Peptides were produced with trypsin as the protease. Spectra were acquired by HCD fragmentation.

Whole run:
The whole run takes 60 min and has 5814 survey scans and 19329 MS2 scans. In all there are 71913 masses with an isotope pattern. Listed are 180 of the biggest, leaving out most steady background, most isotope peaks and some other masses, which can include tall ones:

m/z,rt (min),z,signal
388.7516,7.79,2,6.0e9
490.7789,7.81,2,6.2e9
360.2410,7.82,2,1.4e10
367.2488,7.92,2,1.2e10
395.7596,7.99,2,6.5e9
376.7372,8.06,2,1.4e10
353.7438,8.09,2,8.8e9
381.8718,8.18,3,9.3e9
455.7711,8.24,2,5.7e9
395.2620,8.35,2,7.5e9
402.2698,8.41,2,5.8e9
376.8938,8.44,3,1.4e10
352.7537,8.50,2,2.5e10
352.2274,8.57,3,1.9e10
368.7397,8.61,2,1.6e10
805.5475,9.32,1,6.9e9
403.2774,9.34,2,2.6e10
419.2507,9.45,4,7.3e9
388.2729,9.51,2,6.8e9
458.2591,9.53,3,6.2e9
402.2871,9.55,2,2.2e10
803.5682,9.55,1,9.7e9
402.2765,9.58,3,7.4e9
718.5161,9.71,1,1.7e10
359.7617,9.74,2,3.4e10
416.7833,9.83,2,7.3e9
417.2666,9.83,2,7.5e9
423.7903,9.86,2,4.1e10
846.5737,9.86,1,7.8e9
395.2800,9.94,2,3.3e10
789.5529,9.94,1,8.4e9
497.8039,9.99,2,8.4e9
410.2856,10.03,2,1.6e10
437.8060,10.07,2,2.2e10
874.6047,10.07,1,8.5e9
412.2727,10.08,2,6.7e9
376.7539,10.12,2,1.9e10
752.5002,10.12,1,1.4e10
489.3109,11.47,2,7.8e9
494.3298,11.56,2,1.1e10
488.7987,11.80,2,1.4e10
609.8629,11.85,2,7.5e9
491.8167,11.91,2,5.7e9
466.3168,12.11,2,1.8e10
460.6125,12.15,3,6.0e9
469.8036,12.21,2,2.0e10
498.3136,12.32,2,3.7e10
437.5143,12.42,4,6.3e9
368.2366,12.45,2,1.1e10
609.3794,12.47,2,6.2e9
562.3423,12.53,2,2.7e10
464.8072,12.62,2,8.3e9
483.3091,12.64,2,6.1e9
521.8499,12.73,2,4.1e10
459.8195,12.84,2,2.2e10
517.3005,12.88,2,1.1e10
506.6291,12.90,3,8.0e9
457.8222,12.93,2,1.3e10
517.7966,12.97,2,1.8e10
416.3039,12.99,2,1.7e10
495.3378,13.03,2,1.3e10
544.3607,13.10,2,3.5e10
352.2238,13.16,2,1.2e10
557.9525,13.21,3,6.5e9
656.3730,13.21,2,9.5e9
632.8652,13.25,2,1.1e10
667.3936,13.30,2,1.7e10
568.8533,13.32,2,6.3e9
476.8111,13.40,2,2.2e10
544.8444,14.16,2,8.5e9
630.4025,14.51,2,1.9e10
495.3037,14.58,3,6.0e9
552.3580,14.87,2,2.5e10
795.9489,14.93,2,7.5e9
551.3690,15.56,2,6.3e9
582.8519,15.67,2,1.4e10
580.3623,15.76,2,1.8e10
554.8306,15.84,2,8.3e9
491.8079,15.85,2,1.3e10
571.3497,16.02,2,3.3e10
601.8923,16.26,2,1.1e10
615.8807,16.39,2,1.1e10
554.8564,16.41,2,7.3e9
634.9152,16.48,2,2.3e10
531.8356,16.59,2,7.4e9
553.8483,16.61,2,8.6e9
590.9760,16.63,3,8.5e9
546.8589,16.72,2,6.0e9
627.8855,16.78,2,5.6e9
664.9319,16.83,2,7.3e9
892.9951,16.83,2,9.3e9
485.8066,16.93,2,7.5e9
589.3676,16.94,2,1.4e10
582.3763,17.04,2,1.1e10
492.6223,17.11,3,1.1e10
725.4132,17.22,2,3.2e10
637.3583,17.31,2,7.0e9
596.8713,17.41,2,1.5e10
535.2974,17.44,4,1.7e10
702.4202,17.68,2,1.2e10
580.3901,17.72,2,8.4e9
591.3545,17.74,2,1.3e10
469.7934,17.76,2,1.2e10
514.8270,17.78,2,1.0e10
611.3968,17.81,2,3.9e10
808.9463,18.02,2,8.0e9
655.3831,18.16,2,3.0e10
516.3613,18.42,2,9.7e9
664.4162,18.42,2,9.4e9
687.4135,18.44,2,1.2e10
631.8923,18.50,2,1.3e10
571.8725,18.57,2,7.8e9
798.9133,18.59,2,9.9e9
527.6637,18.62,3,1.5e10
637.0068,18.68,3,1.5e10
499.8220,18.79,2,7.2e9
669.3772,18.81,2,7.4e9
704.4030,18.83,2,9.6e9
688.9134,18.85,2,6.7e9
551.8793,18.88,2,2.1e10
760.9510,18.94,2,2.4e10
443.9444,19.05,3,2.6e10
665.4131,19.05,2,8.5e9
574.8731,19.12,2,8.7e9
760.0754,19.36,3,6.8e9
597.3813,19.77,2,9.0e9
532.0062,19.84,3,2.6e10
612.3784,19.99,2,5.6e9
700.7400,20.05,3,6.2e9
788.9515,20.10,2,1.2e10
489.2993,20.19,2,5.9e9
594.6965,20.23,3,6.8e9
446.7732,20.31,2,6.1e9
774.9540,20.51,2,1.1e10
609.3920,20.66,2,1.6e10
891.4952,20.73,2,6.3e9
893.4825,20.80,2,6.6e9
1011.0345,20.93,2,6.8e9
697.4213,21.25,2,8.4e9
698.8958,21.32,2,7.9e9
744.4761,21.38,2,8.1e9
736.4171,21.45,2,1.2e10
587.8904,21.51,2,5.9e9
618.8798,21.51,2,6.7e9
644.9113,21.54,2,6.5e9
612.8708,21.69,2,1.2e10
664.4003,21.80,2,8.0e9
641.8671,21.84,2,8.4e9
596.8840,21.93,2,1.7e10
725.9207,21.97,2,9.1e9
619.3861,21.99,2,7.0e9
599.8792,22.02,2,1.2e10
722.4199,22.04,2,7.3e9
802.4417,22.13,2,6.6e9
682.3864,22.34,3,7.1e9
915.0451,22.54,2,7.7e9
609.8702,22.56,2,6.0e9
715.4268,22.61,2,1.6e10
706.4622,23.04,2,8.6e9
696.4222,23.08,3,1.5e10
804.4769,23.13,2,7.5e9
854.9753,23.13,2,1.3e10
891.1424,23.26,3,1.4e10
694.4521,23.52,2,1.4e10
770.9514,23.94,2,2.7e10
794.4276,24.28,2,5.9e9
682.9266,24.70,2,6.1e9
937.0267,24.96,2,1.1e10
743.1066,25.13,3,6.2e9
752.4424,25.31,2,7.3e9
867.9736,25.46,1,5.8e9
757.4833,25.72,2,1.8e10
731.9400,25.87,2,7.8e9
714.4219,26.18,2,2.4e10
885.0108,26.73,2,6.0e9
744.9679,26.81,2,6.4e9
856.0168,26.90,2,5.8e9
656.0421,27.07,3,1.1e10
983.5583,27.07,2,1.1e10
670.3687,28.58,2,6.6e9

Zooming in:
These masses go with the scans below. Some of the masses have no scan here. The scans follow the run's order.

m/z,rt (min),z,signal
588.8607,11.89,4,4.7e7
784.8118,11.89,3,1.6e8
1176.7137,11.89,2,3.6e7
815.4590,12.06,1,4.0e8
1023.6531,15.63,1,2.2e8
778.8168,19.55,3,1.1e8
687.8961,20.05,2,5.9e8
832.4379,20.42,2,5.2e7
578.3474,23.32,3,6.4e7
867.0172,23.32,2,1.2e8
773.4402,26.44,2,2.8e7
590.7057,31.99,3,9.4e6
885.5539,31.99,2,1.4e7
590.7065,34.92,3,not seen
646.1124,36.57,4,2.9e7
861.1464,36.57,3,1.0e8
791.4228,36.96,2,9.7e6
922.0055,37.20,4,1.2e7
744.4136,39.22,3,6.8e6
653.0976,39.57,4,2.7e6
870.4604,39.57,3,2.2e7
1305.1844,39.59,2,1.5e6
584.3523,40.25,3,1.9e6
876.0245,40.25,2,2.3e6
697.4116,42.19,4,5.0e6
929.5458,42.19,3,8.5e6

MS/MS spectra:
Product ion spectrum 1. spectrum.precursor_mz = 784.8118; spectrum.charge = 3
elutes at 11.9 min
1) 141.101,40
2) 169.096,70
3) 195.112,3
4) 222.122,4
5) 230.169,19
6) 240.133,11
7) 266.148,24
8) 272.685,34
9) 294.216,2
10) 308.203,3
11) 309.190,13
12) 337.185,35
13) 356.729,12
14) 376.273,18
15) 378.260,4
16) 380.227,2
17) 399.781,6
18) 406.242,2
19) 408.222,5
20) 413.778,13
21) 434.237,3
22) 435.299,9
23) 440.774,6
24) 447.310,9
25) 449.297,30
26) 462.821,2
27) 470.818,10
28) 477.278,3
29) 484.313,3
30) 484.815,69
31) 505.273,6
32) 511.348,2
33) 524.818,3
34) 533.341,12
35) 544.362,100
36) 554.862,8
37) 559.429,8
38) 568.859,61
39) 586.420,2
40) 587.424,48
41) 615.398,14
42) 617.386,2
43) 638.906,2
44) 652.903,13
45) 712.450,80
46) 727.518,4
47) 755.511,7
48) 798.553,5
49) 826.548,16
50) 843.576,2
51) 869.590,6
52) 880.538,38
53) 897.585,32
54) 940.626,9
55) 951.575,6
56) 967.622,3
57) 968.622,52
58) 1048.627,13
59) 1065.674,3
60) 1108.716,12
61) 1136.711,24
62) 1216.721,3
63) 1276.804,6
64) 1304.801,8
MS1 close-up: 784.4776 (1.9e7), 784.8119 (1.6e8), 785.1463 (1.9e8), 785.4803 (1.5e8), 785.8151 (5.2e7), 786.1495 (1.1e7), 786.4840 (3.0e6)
Explained peaks: 376.273 y1, 447.310 y2, 544.362 y3, 272.685 y3^2, 615.398 y4, 308.203 y4^2, 712.450 y5, 356.729 y5^2, 880.538 y7, 440.774 y7^2, 951.575 y8, 1048.627 y9, 524.818 y9^2, 1216.721 y11, 587.424 b1, 294.216 b1^2, 755.511 b3, 378.260 b3^2, 826.548 b4, 413.778 b4^2, 897.585 b5, 449.297 b5^2, 968.622 b6, 484.815 b6^2, 1065.674 b7, 533.341 b7^2, 1136.711 b8, 568.859 b8^2, 617.386 b9^2, 1304.801 b10, 652.903 b10^2, 559.429 a1, 727.518 a3, 798.553 a4, 869.590 a5, 940.626 a6, 1108.716 a8, 1276.804 a10, 141.101 internal-PA-CO, 169.096 internal-PA, 240.133 internal-PAA, 266.148 internal-PAP, 337.185 internal-APAP, 434.237 internal-PAPAP, 505.273 internal-PAPAPA, 230.169 intact tag
Sequence: [+229.1629]-K[+229.1629]PAAAAPAPAPAPAPAPAK[+229.1629]
Confidence in the match: secure
Competing matches: none

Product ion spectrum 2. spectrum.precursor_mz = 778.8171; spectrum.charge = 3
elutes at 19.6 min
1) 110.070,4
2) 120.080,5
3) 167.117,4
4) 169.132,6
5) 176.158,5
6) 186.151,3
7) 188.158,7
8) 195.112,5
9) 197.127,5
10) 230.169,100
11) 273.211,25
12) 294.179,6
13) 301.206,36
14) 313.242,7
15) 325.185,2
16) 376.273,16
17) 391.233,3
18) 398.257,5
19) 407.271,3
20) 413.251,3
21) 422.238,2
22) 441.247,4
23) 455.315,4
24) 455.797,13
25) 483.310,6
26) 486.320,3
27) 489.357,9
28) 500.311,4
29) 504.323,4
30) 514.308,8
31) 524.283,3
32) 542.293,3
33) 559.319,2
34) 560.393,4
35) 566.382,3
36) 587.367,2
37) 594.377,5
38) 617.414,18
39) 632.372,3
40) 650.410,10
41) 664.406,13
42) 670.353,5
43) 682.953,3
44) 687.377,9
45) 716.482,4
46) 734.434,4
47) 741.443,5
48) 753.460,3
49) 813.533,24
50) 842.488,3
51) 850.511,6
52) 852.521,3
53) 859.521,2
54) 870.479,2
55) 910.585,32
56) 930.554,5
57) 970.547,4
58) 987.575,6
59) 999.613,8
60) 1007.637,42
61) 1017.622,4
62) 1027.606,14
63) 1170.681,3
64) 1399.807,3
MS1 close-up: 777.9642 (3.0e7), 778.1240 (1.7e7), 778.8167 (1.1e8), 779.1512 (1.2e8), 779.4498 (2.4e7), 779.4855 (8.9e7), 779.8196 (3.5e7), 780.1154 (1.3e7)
Explained peaks: 376.273 y1, 489.357 y2, 560.393 y3, 617.414 y4, 716.482 y5, 813.533 y6, 407.271 y6^2, 910.585 y7, 455.797 y7^2, 1007.637 y8, 504.323 y8^2, 682.953 y9^2, 1017.622 y15^2, 301.206 b1, 398.257 b2, 594.377 b4, 741.443 b5, 842.488 b6, 970.547 b7, 664.406 b8^2, 859.521 b12^2, 850.511 b12-H2O^2, 273.211 a1, 566.382 a4, 167.117 internal-PP-CO, 169.132 internal-PV-CO, 195.112 internal-PP, 197.127 internal-PV, 294.179 internal-PPV, 325.185 internal-PVGA, 391.233 internal-PPPV, 422.238 internal-PPVGA, 441.247 internal-PPVF, 455.315 internal-K[+229.1629]P, 486.320 internal-QK[+229.1629], 542.293 internal-PPVFT, 587.367 internal-TQK[+229.1629], 670.353 internal-PPVFTQ, 734.434 internal-FTQK[+229.1629], 930.554 internal-PVFTQK[+229.1629], 120.080 F immonium, 230.169 intact tag
Sequence: [+229.1629]-APPVFTQK[+229.1629]PPPVGALK[+229.1629]
Confidence in the match: secure
Competing matches: none

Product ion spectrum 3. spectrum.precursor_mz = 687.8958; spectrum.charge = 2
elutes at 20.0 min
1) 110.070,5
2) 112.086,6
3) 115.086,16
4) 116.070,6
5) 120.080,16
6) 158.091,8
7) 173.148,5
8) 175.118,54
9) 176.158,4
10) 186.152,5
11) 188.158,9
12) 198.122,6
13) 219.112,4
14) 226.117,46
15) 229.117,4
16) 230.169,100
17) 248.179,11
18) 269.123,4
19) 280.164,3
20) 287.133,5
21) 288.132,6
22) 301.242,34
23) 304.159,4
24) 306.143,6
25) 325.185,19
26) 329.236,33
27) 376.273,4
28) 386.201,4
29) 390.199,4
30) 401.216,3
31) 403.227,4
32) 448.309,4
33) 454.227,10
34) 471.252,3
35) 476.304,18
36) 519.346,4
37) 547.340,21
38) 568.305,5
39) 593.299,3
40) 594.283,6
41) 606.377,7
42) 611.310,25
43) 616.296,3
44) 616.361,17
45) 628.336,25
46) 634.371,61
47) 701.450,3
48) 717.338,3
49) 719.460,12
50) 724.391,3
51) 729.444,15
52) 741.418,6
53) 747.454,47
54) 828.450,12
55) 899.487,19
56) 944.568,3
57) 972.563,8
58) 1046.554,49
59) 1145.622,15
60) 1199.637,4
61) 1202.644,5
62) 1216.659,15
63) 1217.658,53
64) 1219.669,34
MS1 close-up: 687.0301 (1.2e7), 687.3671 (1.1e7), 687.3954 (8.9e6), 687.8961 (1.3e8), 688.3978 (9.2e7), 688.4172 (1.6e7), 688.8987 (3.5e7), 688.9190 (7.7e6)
Explained peaks: 175.118 y1, 304.159 y2, 403.227 y3, 628.336 y5, 741.418 y6, 828.450 y7, 899.487 y8, 1046.554 y9, 329.236 b1, 476.304 b2, 547.340 b3, 634.371 b4, 747.454 b5, 972.563 b7, 158.091 y1-NH3, 287.133 y2-NH3, 386.201 y3-NH3, 611.310 y5-NH3, 724.391 y6-NH3, 616.361 b4-H2O, 729.444 b5-H2O, 301.242 a1, 448.309 a2, 519.346 a3, 606.377 a4, 719.460 a5, 944.568 a7, 198.122 internal-PQ-CO, 219.112 internal-FA, 226.117 internal-PQ, 229.117 internal-VE, 288.132 internal-FAS-H2O, 306.143 internal-FAS, 325.185 internal-PQV, 454.227 internal-PQVE, 112.086 R-NH3 immonium, 120.080 F immonium, 230.169 intact tag
Sequence: [+229.1629]-VFASLPQVER
Confidence in the match: secure
Competing matches: none

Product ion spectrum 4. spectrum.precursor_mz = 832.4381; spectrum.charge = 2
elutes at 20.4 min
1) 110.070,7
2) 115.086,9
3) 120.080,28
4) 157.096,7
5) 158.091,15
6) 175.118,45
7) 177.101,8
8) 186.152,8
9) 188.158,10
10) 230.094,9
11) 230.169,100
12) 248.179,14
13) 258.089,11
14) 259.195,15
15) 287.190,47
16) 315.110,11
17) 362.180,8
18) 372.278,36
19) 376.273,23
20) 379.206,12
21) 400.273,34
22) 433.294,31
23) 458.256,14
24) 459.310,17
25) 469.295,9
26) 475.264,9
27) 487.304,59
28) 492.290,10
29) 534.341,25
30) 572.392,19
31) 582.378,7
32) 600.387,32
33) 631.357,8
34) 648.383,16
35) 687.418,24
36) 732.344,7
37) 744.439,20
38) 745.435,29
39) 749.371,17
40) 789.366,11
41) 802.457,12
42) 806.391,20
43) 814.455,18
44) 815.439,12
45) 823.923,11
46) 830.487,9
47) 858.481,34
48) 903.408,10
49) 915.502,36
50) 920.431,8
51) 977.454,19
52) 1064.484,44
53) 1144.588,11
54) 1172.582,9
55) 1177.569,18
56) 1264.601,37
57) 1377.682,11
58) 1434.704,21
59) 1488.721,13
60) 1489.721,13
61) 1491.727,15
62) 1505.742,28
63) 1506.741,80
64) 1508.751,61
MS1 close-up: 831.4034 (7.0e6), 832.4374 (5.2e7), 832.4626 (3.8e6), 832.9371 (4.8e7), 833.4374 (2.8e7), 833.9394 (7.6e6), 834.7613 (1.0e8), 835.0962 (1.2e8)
Explained peaks: 175.118 y1, 379.206 y3, 492.290 y4, 749.371 y6, 806.391 y7, 920.431 y8, 977.454 y9, 1064.484 y10, 1177.569 y11, 1264.601 y12, 1377.682 y13, 287.190 b1, 400.273 b2, 487.304 b3, 600.387 b4, 687.418 b5, 744.439 b6, 858.481 b7, 915.502 b8, 1172.582 b10, 158.091 y1-NH3, 362.180 y3-NH3, 475.264 y4-NH3, 732.344 y6-NH3, 789.366 y7-NH3, 903.408 y8-NH3, 469.295 b3-H2O, 582.378 b4-H2O, 259.195 a1, 372.278 a2, 459.310 a3, 572.392 a4, 830.487 a7, 1144.588 a10, 823.923 parent-NH3^2, 230.094 internal-PC[+57.0215]-CO, 258.089 internal-PC[+57.0215], 315.110 internal-GPC[+57.0215], 120.080 F immonium, 230.169 intact tag
Sequence: [+229.1629]-GLSISGNGPC[+57.0215]LGFR
Confidence in the match: secure
Competing matches: none

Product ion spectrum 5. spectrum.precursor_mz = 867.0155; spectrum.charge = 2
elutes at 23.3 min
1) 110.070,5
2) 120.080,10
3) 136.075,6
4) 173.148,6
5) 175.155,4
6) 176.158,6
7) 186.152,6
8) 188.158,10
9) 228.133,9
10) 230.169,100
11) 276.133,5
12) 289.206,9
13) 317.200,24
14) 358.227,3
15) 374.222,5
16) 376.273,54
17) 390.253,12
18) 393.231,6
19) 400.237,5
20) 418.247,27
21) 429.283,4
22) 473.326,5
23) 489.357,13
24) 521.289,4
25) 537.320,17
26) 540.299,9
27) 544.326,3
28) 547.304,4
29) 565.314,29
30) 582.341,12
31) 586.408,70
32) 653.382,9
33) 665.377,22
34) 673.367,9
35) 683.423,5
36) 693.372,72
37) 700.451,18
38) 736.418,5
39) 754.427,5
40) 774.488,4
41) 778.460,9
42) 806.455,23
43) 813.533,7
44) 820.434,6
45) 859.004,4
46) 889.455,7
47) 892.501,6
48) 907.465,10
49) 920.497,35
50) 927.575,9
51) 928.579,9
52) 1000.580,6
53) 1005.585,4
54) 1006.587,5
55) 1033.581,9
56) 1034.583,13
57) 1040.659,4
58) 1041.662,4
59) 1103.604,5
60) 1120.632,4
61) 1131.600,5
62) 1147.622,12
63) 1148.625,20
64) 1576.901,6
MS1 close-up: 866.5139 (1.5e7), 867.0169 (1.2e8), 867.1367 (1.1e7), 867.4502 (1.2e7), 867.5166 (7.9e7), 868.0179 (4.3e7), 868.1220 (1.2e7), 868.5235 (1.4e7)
Explained peaks: 376.273 y1, 489.357 y2, 586.408 y3, 700.451 y4, 813.533 y5, 927.575 y6, 1040.659 y7, 317.200 b1, 418.247 b2, 565.314 b3, 693.372 b4, 806.455 b5, 920.497 b6, 1033.581 b7, 1147.622 b8, 683.423 y4-NH3, 400.237 b2-H2O, 547.304 b3-H2O, 289.206 a1, 390.253 a2, 537.320 a3, 665.377 a4, 778.460 a5, 892.501 a6, 1005.585 a7, 228.133 internal-IN, 276.133 internal-FQ, 120.080 F immonium, 230.169 intact tag, 928.579 y6 M+1, 1006.587 a7 M+1, 1041.662 y7 M+1
Sequence: [+229.1629]-STFQINLNPLK[+229.1629]
Confidence in the match: secure
Competing matches: none

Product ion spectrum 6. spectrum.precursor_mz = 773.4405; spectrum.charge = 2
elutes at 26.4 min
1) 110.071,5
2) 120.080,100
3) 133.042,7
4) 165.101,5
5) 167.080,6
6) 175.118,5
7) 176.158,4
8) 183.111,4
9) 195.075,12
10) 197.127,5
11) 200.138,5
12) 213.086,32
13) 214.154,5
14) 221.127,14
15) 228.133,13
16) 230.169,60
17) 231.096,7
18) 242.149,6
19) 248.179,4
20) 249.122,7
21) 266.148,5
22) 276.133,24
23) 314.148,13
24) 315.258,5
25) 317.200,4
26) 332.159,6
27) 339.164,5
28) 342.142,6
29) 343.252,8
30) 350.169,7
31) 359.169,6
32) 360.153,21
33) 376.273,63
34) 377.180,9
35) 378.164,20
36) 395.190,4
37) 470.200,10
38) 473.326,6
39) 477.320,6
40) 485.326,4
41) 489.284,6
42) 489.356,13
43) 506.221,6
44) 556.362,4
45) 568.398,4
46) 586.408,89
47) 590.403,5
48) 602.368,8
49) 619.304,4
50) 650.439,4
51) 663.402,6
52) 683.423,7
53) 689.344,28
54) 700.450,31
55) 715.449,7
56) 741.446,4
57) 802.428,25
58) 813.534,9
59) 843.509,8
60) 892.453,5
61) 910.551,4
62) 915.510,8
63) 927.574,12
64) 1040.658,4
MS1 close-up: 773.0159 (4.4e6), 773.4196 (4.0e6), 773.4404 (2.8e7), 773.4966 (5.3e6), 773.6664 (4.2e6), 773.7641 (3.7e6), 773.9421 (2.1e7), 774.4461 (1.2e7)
Compared with scan 5, this peptide measures about 187.15 Da lighter. Recurring here: that scan's y1, y2, y3, y4, y5, y6 and y7. Shifted by that mass: that scan's b2 to 231.096, b3 to 378.164, b4 to 506.221, b5 to 619.304.
Explained peaks: 376.273 y1, 489.356 y2, 586.408 y3, 700.450 y4, 813.534 y5, 927.574 y6, 1040.658 y7, 231.096 b2, 378.164 b3, 506.221 b4, 619.304 b5, 568.398 y3-H2O, 683.423 y4-NH3, 910.551 y6-NH3, 213.086 b2-H2O, 360.153 b3-H2O, 350.169 a3, 200.138 internal-IN-CO, 214.154 internal-QI-CO, 221.127 internal-TF-CO, 228.133 internal-IN, 242.149 internal-QI, 249.122 internal-TF, 276.133 internal-FQ, 359.169 internal-TFQ-H2O, 377.180 internal-TFQ, 120.080 F immonium, 230.169 intact tag
Sequence: [+42.0106]-STFQINLNPLK[+229.1629]
Confidence in the match: secure
Competing matches: none

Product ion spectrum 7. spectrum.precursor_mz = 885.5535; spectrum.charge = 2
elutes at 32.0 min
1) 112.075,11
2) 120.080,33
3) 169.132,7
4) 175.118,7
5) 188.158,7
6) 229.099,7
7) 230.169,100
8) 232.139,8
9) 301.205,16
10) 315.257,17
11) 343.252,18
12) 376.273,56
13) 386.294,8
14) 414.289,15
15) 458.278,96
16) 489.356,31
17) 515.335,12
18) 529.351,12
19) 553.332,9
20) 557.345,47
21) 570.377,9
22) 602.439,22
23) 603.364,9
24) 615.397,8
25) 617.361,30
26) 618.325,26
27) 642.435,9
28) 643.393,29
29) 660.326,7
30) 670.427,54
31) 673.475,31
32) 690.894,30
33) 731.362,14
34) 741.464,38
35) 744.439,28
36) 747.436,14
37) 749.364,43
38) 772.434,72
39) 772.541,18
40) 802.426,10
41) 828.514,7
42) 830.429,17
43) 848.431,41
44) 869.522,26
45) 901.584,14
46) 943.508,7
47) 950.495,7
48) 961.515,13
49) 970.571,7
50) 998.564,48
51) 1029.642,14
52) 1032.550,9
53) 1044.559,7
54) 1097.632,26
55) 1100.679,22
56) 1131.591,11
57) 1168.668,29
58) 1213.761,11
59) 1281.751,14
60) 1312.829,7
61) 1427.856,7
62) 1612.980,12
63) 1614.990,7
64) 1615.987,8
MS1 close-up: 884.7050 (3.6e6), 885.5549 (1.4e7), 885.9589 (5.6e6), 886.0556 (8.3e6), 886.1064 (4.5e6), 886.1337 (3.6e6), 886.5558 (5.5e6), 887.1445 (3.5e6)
Explained peaks: 376.273 y1, 489.356 y2, 602.439 y3, 673.475 y4, 772.541 y5, 901.584 y6, 1029.642 y7, 1100.679 y8, 1213.761 y9, 1312.829 y10, 1427.856 y11, 343.252 b1, 458.278 b2, 557.345 b3, 670.427 b4, 741.464 b5, 869.522 b6, 998.564 b7, 1097.632 b8, 1168.668 b9, 1281.751 b10, 315.257 a1, 529.351 a3, 642.435 a4, 970.571 a7, 230.169 intact tag
Sequence: [+229.1629]-LDVLAQEVALLK[+229.1629]
Confidence in the match: secure
Competing matches: none

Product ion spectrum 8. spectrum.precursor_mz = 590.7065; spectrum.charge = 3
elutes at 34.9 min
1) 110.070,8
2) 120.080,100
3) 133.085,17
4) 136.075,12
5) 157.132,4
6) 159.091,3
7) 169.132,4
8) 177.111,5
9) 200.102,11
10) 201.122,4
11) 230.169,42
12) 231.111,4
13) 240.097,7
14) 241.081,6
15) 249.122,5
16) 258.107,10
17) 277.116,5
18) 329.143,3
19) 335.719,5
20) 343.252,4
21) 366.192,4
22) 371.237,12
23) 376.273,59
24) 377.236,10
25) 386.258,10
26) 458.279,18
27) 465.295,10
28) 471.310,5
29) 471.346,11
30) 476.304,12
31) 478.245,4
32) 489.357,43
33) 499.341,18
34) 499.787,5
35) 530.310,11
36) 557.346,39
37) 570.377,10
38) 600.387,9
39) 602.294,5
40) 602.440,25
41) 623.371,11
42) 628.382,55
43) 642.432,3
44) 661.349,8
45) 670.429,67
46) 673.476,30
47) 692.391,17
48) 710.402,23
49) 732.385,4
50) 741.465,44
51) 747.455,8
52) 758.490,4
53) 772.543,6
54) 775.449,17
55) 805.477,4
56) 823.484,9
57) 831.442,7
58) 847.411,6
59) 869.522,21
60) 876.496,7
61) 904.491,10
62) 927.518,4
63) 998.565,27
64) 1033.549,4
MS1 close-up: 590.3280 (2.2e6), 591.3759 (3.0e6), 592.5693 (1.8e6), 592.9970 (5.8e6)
Same neutral mass as scan 7, at another charge, but 3 min later. Shared peaks include scan 7's b5, b6, b7, y1, y2, y3, y4 and y5.
Explained peaks: 376.273 y1, 489.357 y2, 602.440 y3, 673.476 y4, 772.543 y5, 343.252 b1, 458.279 b2, 557.346 b3, 670.429 b4, 741.465 b5, 869.522 b6, 998.565 b7, 471.346 y2-H2O, 642.432 a4, 329.143 internal-AQE, 230.169 intact tag
Sequence: [+229.1629]-LDVLAQEVALLK[+229.1629]
Confidence in the match: secure
Competing matches: none

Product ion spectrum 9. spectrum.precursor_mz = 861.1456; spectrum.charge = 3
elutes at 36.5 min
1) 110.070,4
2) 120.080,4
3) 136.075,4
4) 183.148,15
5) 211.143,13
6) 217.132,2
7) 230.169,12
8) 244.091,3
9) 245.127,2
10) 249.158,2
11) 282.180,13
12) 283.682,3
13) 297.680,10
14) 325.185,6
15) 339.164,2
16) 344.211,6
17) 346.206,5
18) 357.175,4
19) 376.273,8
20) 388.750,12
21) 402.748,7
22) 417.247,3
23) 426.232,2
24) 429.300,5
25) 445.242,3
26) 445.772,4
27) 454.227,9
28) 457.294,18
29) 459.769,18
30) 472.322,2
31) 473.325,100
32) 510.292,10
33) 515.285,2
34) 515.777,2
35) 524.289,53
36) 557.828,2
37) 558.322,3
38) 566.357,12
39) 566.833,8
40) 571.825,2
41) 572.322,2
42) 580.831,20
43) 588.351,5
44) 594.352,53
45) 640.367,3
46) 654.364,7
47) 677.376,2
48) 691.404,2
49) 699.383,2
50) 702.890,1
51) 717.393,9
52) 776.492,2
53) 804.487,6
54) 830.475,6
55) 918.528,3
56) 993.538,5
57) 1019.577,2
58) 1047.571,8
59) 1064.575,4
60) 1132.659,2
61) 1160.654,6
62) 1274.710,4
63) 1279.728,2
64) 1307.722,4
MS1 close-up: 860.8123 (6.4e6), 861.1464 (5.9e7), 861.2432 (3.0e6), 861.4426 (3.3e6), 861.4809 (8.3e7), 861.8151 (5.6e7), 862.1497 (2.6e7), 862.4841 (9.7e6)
Explained peaks: 376.273 y1, 473.325 y2, 588.351 y3, 717.393 y4, 830.475 y5, 993.538 y6, 1064.575 y7, 1274.710 y9, 344.211 b1, 457.294 b2, 594.352 b3, 297.680 b3^2, 691.404 b4, 346.206 b4^2, 804.487 b5, 402.748 b5^2, 918.528 b6, 459.769 b6^2, 1047.571 b7, 524.289 b7^2, 1160.654 b8, 580.831 b8^2, 1307.722 b9, 654.364 b9^2, 702.890 b10^2, 699.383 y4-H2O, 515.285 b7-H2O^2, 515.777 b7-NH3^2, 571.825 b8-H2O^2, 572.322 b8-NH3^2, 429.300 a2, 566.357 a3, 776.492 a5, 1019.577 a7, 1132.659 a8, 1279.728 a9, 183.148 internal-PL-CO, 211.143 internal-PL, 217.132 internal-FP-CO, 244.091 internal-NE, 245.127 internal-FP, 282.180 internal-PLA, 325.185 internal-PLN, 339.164 internal-LNE-H2O, 357.175 internal-LNE, 445.242 internal-PLAY, 454.227 internal-PLNE, 558.322 internal-PLAYI, 110.070 H immonium, 120.080 F immonium, 136.075 Y immonium, 230.169 intact tag
Sequence: [+229.1629]-NLHPLNELFPLAYIEDPK[+229.1629]
Confidence in the match: secure
Competing matches: none

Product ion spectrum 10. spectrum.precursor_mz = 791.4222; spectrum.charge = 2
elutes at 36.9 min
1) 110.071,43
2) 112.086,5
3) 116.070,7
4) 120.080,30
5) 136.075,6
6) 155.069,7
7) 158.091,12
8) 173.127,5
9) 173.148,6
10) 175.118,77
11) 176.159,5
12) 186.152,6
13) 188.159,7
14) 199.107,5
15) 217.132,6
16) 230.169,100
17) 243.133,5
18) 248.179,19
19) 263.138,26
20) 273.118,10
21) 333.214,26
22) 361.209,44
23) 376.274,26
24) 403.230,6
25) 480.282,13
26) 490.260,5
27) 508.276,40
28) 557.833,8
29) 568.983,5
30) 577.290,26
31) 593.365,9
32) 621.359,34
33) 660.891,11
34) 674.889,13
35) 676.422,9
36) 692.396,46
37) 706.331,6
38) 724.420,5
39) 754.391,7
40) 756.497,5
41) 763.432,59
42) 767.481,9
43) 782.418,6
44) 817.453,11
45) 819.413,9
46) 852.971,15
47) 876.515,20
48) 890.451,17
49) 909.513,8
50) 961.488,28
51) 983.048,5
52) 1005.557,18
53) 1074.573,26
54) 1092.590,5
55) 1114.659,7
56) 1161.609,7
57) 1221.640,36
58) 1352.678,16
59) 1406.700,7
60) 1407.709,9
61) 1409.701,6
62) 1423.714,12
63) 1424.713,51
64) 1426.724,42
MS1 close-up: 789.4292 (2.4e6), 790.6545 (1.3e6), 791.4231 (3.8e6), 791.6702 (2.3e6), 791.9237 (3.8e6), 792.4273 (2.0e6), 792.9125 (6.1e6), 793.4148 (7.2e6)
Explained peaks: 175.118 y1, 403.230 y3, 490.260 y4, 577.290 y5, 706.331 y6, 819.413 y7, 890.451 y8, 961.488 y9, 1074.573 y10, 1221.640 y11, 361.209 b1, 508.276 b2, 621.359 b3, 692.396 b4, 763.432 b5, 876.515 b6, 1005.557 b7, 1092.590 b8, 158.091 y1-NH3, 273.118 y2-NH3, 1161.609 b9-H2O, 333.214 a1, 480.282 a2, 593.365 a3, 782.418 parent-H2O^2, 243.133 internal-LE, 112.086 R-NH3 immonium, 120.080 F immonium, 230.169 intact tag
Sequence: [+229.1629]-MFLAALESSLDR
Confidence in the match: secure
Competing matches: none

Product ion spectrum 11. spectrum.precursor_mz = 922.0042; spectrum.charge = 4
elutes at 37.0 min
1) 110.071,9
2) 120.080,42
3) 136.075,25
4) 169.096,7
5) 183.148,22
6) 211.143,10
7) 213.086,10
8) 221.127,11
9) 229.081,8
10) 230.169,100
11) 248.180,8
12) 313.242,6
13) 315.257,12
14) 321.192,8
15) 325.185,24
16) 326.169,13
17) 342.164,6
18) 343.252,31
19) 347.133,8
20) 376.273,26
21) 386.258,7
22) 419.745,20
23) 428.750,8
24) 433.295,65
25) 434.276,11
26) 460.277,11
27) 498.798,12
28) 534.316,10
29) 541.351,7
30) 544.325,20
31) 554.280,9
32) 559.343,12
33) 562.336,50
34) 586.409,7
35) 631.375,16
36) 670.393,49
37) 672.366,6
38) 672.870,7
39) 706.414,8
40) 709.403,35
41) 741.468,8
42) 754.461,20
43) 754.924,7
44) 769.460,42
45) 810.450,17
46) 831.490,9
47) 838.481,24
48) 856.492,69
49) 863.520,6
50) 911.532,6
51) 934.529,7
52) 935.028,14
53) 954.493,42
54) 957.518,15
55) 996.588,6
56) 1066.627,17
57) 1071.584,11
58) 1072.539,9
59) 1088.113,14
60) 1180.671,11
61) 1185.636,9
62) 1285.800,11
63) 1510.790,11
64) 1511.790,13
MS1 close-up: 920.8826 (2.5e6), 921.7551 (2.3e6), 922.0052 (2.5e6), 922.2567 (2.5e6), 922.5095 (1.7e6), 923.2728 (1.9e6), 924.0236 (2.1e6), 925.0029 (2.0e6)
Explained peaks: 376.273 y1, 433.295 y2, 562.336 y3, 709.403 y4, 810.450 y5, 957.518 y6, 1072.539 y7, 1185.636 y8, 1510.790 y11, 934.529 y12^2, 343.252 b1, 541.351 b3, 670.393 b4, 769.460 b5, 856.492 b6, 1066.627 b8, 1180.671 b9, 544.325 y3-H2O, 838.481 b6-H2O, 315.257 a1, 741.468 a5, 183.148 internal-PI-CO, 211.143 internal-PI, 213.086 internal-PD, 325.185 internal-PIN, 326.169 internal-PDL, 554.280 internal-PDLLD, 631.375 internal-C[+57.0215]LK[+229.1629], 120.080 F immonium, 136.075 Y immonium, 230.169 intact tag, 935.028 y12^2 M+1, 1511.790 y11 M+1
Sequence: [+229.1629]-LPTEVSPINYSLC[+57.0215]LK[+229.1629]PDLLDFTFEGK[+229.1629] via the M+1 peak
Confidence in the match: secure
Competing matches: none

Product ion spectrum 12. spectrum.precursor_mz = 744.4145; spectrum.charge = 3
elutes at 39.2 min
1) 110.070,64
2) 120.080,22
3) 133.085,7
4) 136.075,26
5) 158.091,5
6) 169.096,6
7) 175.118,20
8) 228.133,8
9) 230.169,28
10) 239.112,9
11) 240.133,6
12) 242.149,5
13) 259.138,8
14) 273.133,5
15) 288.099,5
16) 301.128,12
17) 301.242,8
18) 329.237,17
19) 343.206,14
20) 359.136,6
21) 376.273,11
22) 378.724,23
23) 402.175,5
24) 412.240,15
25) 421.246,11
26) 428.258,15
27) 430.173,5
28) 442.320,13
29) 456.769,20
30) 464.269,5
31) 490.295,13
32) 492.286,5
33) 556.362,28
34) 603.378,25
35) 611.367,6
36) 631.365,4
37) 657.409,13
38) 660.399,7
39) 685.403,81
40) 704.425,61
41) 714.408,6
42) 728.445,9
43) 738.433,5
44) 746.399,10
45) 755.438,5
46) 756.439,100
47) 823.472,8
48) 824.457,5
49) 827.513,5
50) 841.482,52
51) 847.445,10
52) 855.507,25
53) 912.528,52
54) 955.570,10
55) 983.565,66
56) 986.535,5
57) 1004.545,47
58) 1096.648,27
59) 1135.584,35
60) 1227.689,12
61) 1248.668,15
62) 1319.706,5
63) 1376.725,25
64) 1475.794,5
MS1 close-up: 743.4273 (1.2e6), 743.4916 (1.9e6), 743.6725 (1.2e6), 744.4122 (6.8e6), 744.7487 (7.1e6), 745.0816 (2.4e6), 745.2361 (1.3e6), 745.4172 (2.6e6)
Explained peaks: 175.118 y1, 490.295 y4, 603.378 y5, 704.425 y6, 841.482 y7, 421.246 y7^2, 1004.545 y8, 1135.584 y9, 1248.668 y10, 1319.706 y11, 1376.725 y12, 1475.794 y13, 329.237 b1, 442.320 b2, 556.362 b3, 685.403 b4, 756.439 b5, 855.507 b6, 912.528 b7, 983.565 b8, 1096.648 b9, 1227.689 b10, 158.091 y1-NH3, 259.138 y2-NH3, 823.472 y7-H2O, 824.457 y7-NH3, 412.240 y7-H2O^2, 986.535 y8-H2O, 738.433 b5-H2O, 301.242 a1, 657.409 a4, 728.445 a5, 827.513 a6, 955.570 a8, 228.133 internal-LN, 239.112 internal-HT, 242.149 internal-GAL, 273.133 internal-YH-CO, 301.128 internal-YH, 402.175 internal-YHT, 110.070 H immonium, 136.075 Y immonium, 230.169 intact tag
Sequence: [+229.1629]-VLNEAVGALMYHTITLTR
Confidence in the match: secure
Competing matches: none

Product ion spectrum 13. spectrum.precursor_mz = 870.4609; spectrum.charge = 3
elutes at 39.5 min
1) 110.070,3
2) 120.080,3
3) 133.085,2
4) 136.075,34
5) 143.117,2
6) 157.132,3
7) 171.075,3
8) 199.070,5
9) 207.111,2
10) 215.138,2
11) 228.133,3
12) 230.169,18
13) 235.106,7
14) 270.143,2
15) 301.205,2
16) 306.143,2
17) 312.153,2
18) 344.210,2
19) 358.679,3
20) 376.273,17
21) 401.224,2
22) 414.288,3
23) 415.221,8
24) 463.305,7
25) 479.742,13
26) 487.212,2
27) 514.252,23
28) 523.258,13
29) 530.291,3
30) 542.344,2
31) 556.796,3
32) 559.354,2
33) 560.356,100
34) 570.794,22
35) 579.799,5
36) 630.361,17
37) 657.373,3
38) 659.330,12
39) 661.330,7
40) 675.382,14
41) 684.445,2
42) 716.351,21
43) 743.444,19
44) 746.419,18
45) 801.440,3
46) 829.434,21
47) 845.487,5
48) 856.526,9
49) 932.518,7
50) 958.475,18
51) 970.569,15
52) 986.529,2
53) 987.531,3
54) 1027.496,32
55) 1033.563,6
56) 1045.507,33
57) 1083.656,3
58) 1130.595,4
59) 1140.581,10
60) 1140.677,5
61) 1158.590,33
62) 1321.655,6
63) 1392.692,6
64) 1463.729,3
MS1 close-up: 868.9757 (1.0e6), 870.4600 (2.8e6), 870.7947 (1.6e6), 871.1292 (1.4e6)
Explained peaks: 376.273 y1, 463.305 y2, 560.356 y3, 675.382 y4, 746.419 y5, 845.487 y6, 932.518 y7, 1033.563 y8, 344.210 b1, 530.291 b2, 659.330 b3, 716.351 b4, 829.434 b5, 958.475 b6, 1045.507 b7, 1158.590 b8, 1321.655 b9, 1392.692 b10, 1463.729 b11, 542.344 y3-H2O, 657.373 y4-H2O, 1027.496 b7-H2O, 1140.581 b8-H2O, 801.440 a5, 1130.595 a8, 207.111 internal-YA-CO, 215.138 internal-LT, 235.106 internal-YA, 306.143 internal-YAA, 136.075 Y immonium, 230.169 intact tag
Sequence: [+229.1629]-NWEGLESLYAALTSVADPSK[+229.1629]
Confidence in the match: secure
Competing matches: none

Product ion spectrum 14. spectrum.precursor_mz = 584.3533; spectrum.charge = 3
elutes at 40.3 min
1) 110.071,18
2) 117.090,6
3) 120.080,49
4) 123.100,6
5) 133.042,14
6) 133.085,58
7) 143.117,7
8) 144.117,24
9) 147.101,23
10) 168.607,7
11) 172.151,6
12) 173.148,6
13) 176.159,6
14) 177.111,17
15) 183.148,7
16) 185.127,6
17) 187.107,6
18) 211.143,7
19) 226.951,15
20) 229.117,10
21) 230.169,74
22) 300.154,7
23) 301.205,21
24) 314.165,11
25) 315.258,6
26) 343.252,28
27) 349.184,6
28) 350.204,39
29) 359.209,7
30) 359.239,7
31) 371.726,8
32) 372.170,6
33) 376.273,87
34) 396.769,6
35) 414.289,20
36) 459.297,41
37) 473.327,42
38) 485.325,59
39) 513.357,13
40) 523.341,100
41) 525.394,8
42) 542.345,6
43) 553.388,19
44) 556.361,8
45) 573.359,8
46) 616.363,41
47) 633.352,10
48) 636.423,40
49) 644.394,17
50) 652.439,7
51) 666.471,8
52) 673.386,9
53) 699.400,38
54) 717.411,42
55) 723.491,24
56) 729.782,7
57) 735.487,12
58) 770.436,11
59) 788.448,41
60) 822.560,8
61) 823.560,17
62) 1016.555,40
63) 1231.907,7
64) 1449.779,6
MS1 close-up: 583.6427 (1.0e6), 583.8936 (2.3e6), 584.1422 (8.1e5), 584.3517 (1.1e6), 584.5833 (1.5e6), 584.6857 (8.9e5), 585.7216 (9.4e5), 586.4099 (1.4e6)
Explained peaks: 376.273 y1, 523.341 y2, 636.423 y3, 735.487 y4, 301.205 b1, 414.289 b2, 485.325 b3, 616.363 b4, 717.411 b5, 788.448 b6, 1016.555 b8, 699.400 b5-H2O, 770.436 b6-H2O, 185.127 internal-LA, 229.117 internal-LD, 300.154 internal-ALD, 120.080 F immonium, 230.169 intact tag
Sequence: [+229.1629]-ALAMTALDVIFK[+229.1629]
Confidence in the match: secure
Competing matches: none

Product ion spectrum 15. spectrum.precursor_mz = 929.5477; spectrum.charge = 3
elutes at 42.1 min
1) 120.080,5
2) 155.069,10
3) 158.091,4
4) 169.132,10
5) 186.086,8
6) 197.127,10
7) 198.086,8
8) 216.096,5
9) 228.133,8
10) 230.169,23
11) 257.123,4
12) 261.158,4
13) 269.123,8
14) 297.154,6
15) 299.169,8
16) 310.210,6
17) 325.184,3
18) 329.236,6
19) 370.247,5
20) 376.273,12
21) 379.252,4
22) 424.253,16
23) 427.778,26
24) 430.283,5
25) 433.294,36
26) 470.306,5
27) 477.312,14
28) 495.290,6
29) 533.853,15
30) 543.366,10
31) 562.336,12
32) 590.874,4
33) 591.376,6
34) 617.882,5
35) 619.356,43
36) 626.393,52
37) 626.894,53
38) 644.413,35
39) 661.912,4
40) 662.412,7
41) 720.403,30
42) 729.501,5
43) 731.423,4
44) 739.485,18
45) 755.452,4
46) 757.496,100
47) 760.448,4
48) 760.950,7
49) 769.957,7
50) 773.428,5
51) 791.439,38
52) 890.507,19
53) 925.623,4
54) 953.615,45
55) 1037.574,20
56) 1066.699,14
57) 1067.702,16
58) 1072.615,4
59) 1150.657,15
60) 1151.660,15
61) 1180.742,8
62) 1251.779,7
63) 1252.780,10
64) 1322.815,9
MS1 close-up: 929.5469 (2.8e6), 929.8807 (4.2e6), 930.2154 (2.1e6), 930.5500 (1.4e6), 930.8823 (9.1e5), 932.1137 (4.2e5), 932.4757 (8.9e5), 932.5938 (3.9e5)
Explained peaks: 376.273 y1, 433.294 y2, 562.336 y3, 619.356 y4, 720.403 y5, 791.439 y6, 890.507 y7, 1037.574 y8, 1150.657 y9, 329.236 b1, 430.283 b2, 543.366 b3, 644.413 b4, 757.496 b5, 953.615 b7, 1066.699 b8, 1180.742 b9, 1251.779 b10, 1322.815 b11, 773.428 y6-H2O, 739.485 b5-H2O, 729.501 a5, 925.623 a7, 158.091 internal-NA-CO, 169.132 internal-PV-CO, 186.086 internal-NA, 197.127 internal-PV, 198.086 internal-QS-H2O, 216.096 internal-QS, 228.133 internal-LN, 257.123 internal-NAA, 261.158 internal-IF, 299.169 internal-LNA, 310.210 internal-LPV, 424.253 internal-PVLN, 495.290 internal-PVLNA, 120.080 F immonium, 230.169 intact tag, 1067.702 b8 M+1, 1151.660 y9 M+1, 1252.780 b10 M+1
Sequence: [+229.1629]-VTLTLPVLNAAQSVIFVATGEGK[+229.1629]
Confidence in the match: secure
Competing matches: none

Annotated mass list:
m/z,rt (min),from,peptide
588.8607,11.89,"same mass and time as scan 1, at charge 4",[+229.1629]-K[+229.1629]PAAAAPAPAPAPAPAPAK[+229.1629]
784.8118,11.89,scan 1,[+229.1629]-K[+229.1629]PAAAAPAPAPAPAPAPAK[+229.1629]
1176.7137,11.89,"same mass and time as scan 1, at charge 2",[+229.1629]-K[+229.1629]PAAAAPAPAPAPAPAPAK[+229.1629]
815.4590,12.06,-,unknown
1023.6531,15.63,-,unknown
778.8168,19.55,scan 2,[+229.1629]-APPVFTQK[+229.1629]PPPVGALK[+229.1629]
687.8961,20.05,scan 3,[+229.1629]-VFASLPQVER
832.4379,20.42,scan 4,[+229.1629]-GLSISGNGPC[+57.0215]LGFR
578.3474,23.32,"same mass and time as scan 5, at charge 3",[+229.1629]-STFQINLNPLK[+229.1629]
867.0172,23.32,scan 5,[+229.1629]-STFQINLNPLK[+229.1629]
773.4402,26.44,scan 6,[+42.0106]-STFQINLNPLK[+229.1629]
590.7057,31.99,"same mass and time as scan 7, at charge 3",[+229.1629]-LDVLAQEVALLK[+229.1629]
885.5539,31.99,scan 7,[+229.1629]-LDVLAQEVALLK[+229.1629]
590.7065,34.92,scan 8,[+229.1629]-LDVLAQEVALLK[+229.1629]
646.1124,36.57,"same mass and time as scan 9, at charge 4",[+229.1629]-NLHPLNELFPLAYIEDPK[+229.1629]
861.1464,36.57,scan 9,[+229.1629]-NLHPLNELFPLAYIEDPK[+229.1629]
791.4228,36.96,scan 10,[+229.1629]-MFLAALESSLDR
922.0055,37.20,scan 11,[+229.1629]-LPTEVSPINYSLC[+57.0215]LK[+229.1629]PDLLDFTFEGK[+229.1629] via the M+1 peak
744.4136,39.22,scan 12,[+229.1629]-VLNEAVGALMYHTITLTR
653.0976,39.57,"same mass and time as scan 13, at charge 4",[+229.1629]-NWEGLESLYAALTSVADPSK[+229.1629]
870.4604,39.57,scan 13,[+229.1629]-NWEGLESLYAALTSVADPSK[+229.1629]
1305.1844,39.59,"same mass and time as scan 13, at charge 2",[+229.1629]-NWEGLESLYAALTSVADPSK[+229.1629]
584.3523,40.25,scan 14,[+229.1629]-ALAMTALDVIFK[+229.1629]
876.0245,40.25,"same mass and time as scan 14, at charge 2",[+229.1629]-ALAMTALDVIFK[+229.1629]
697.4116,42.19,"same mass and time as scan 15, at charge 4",[+229.1629]-VTLTLPVLNAAQSVIFVATGEGK[+229.1629]
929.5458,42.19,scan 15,[+229.1629]-VTLTLPVLNAAQSVIFVATGEGK[+229.1629]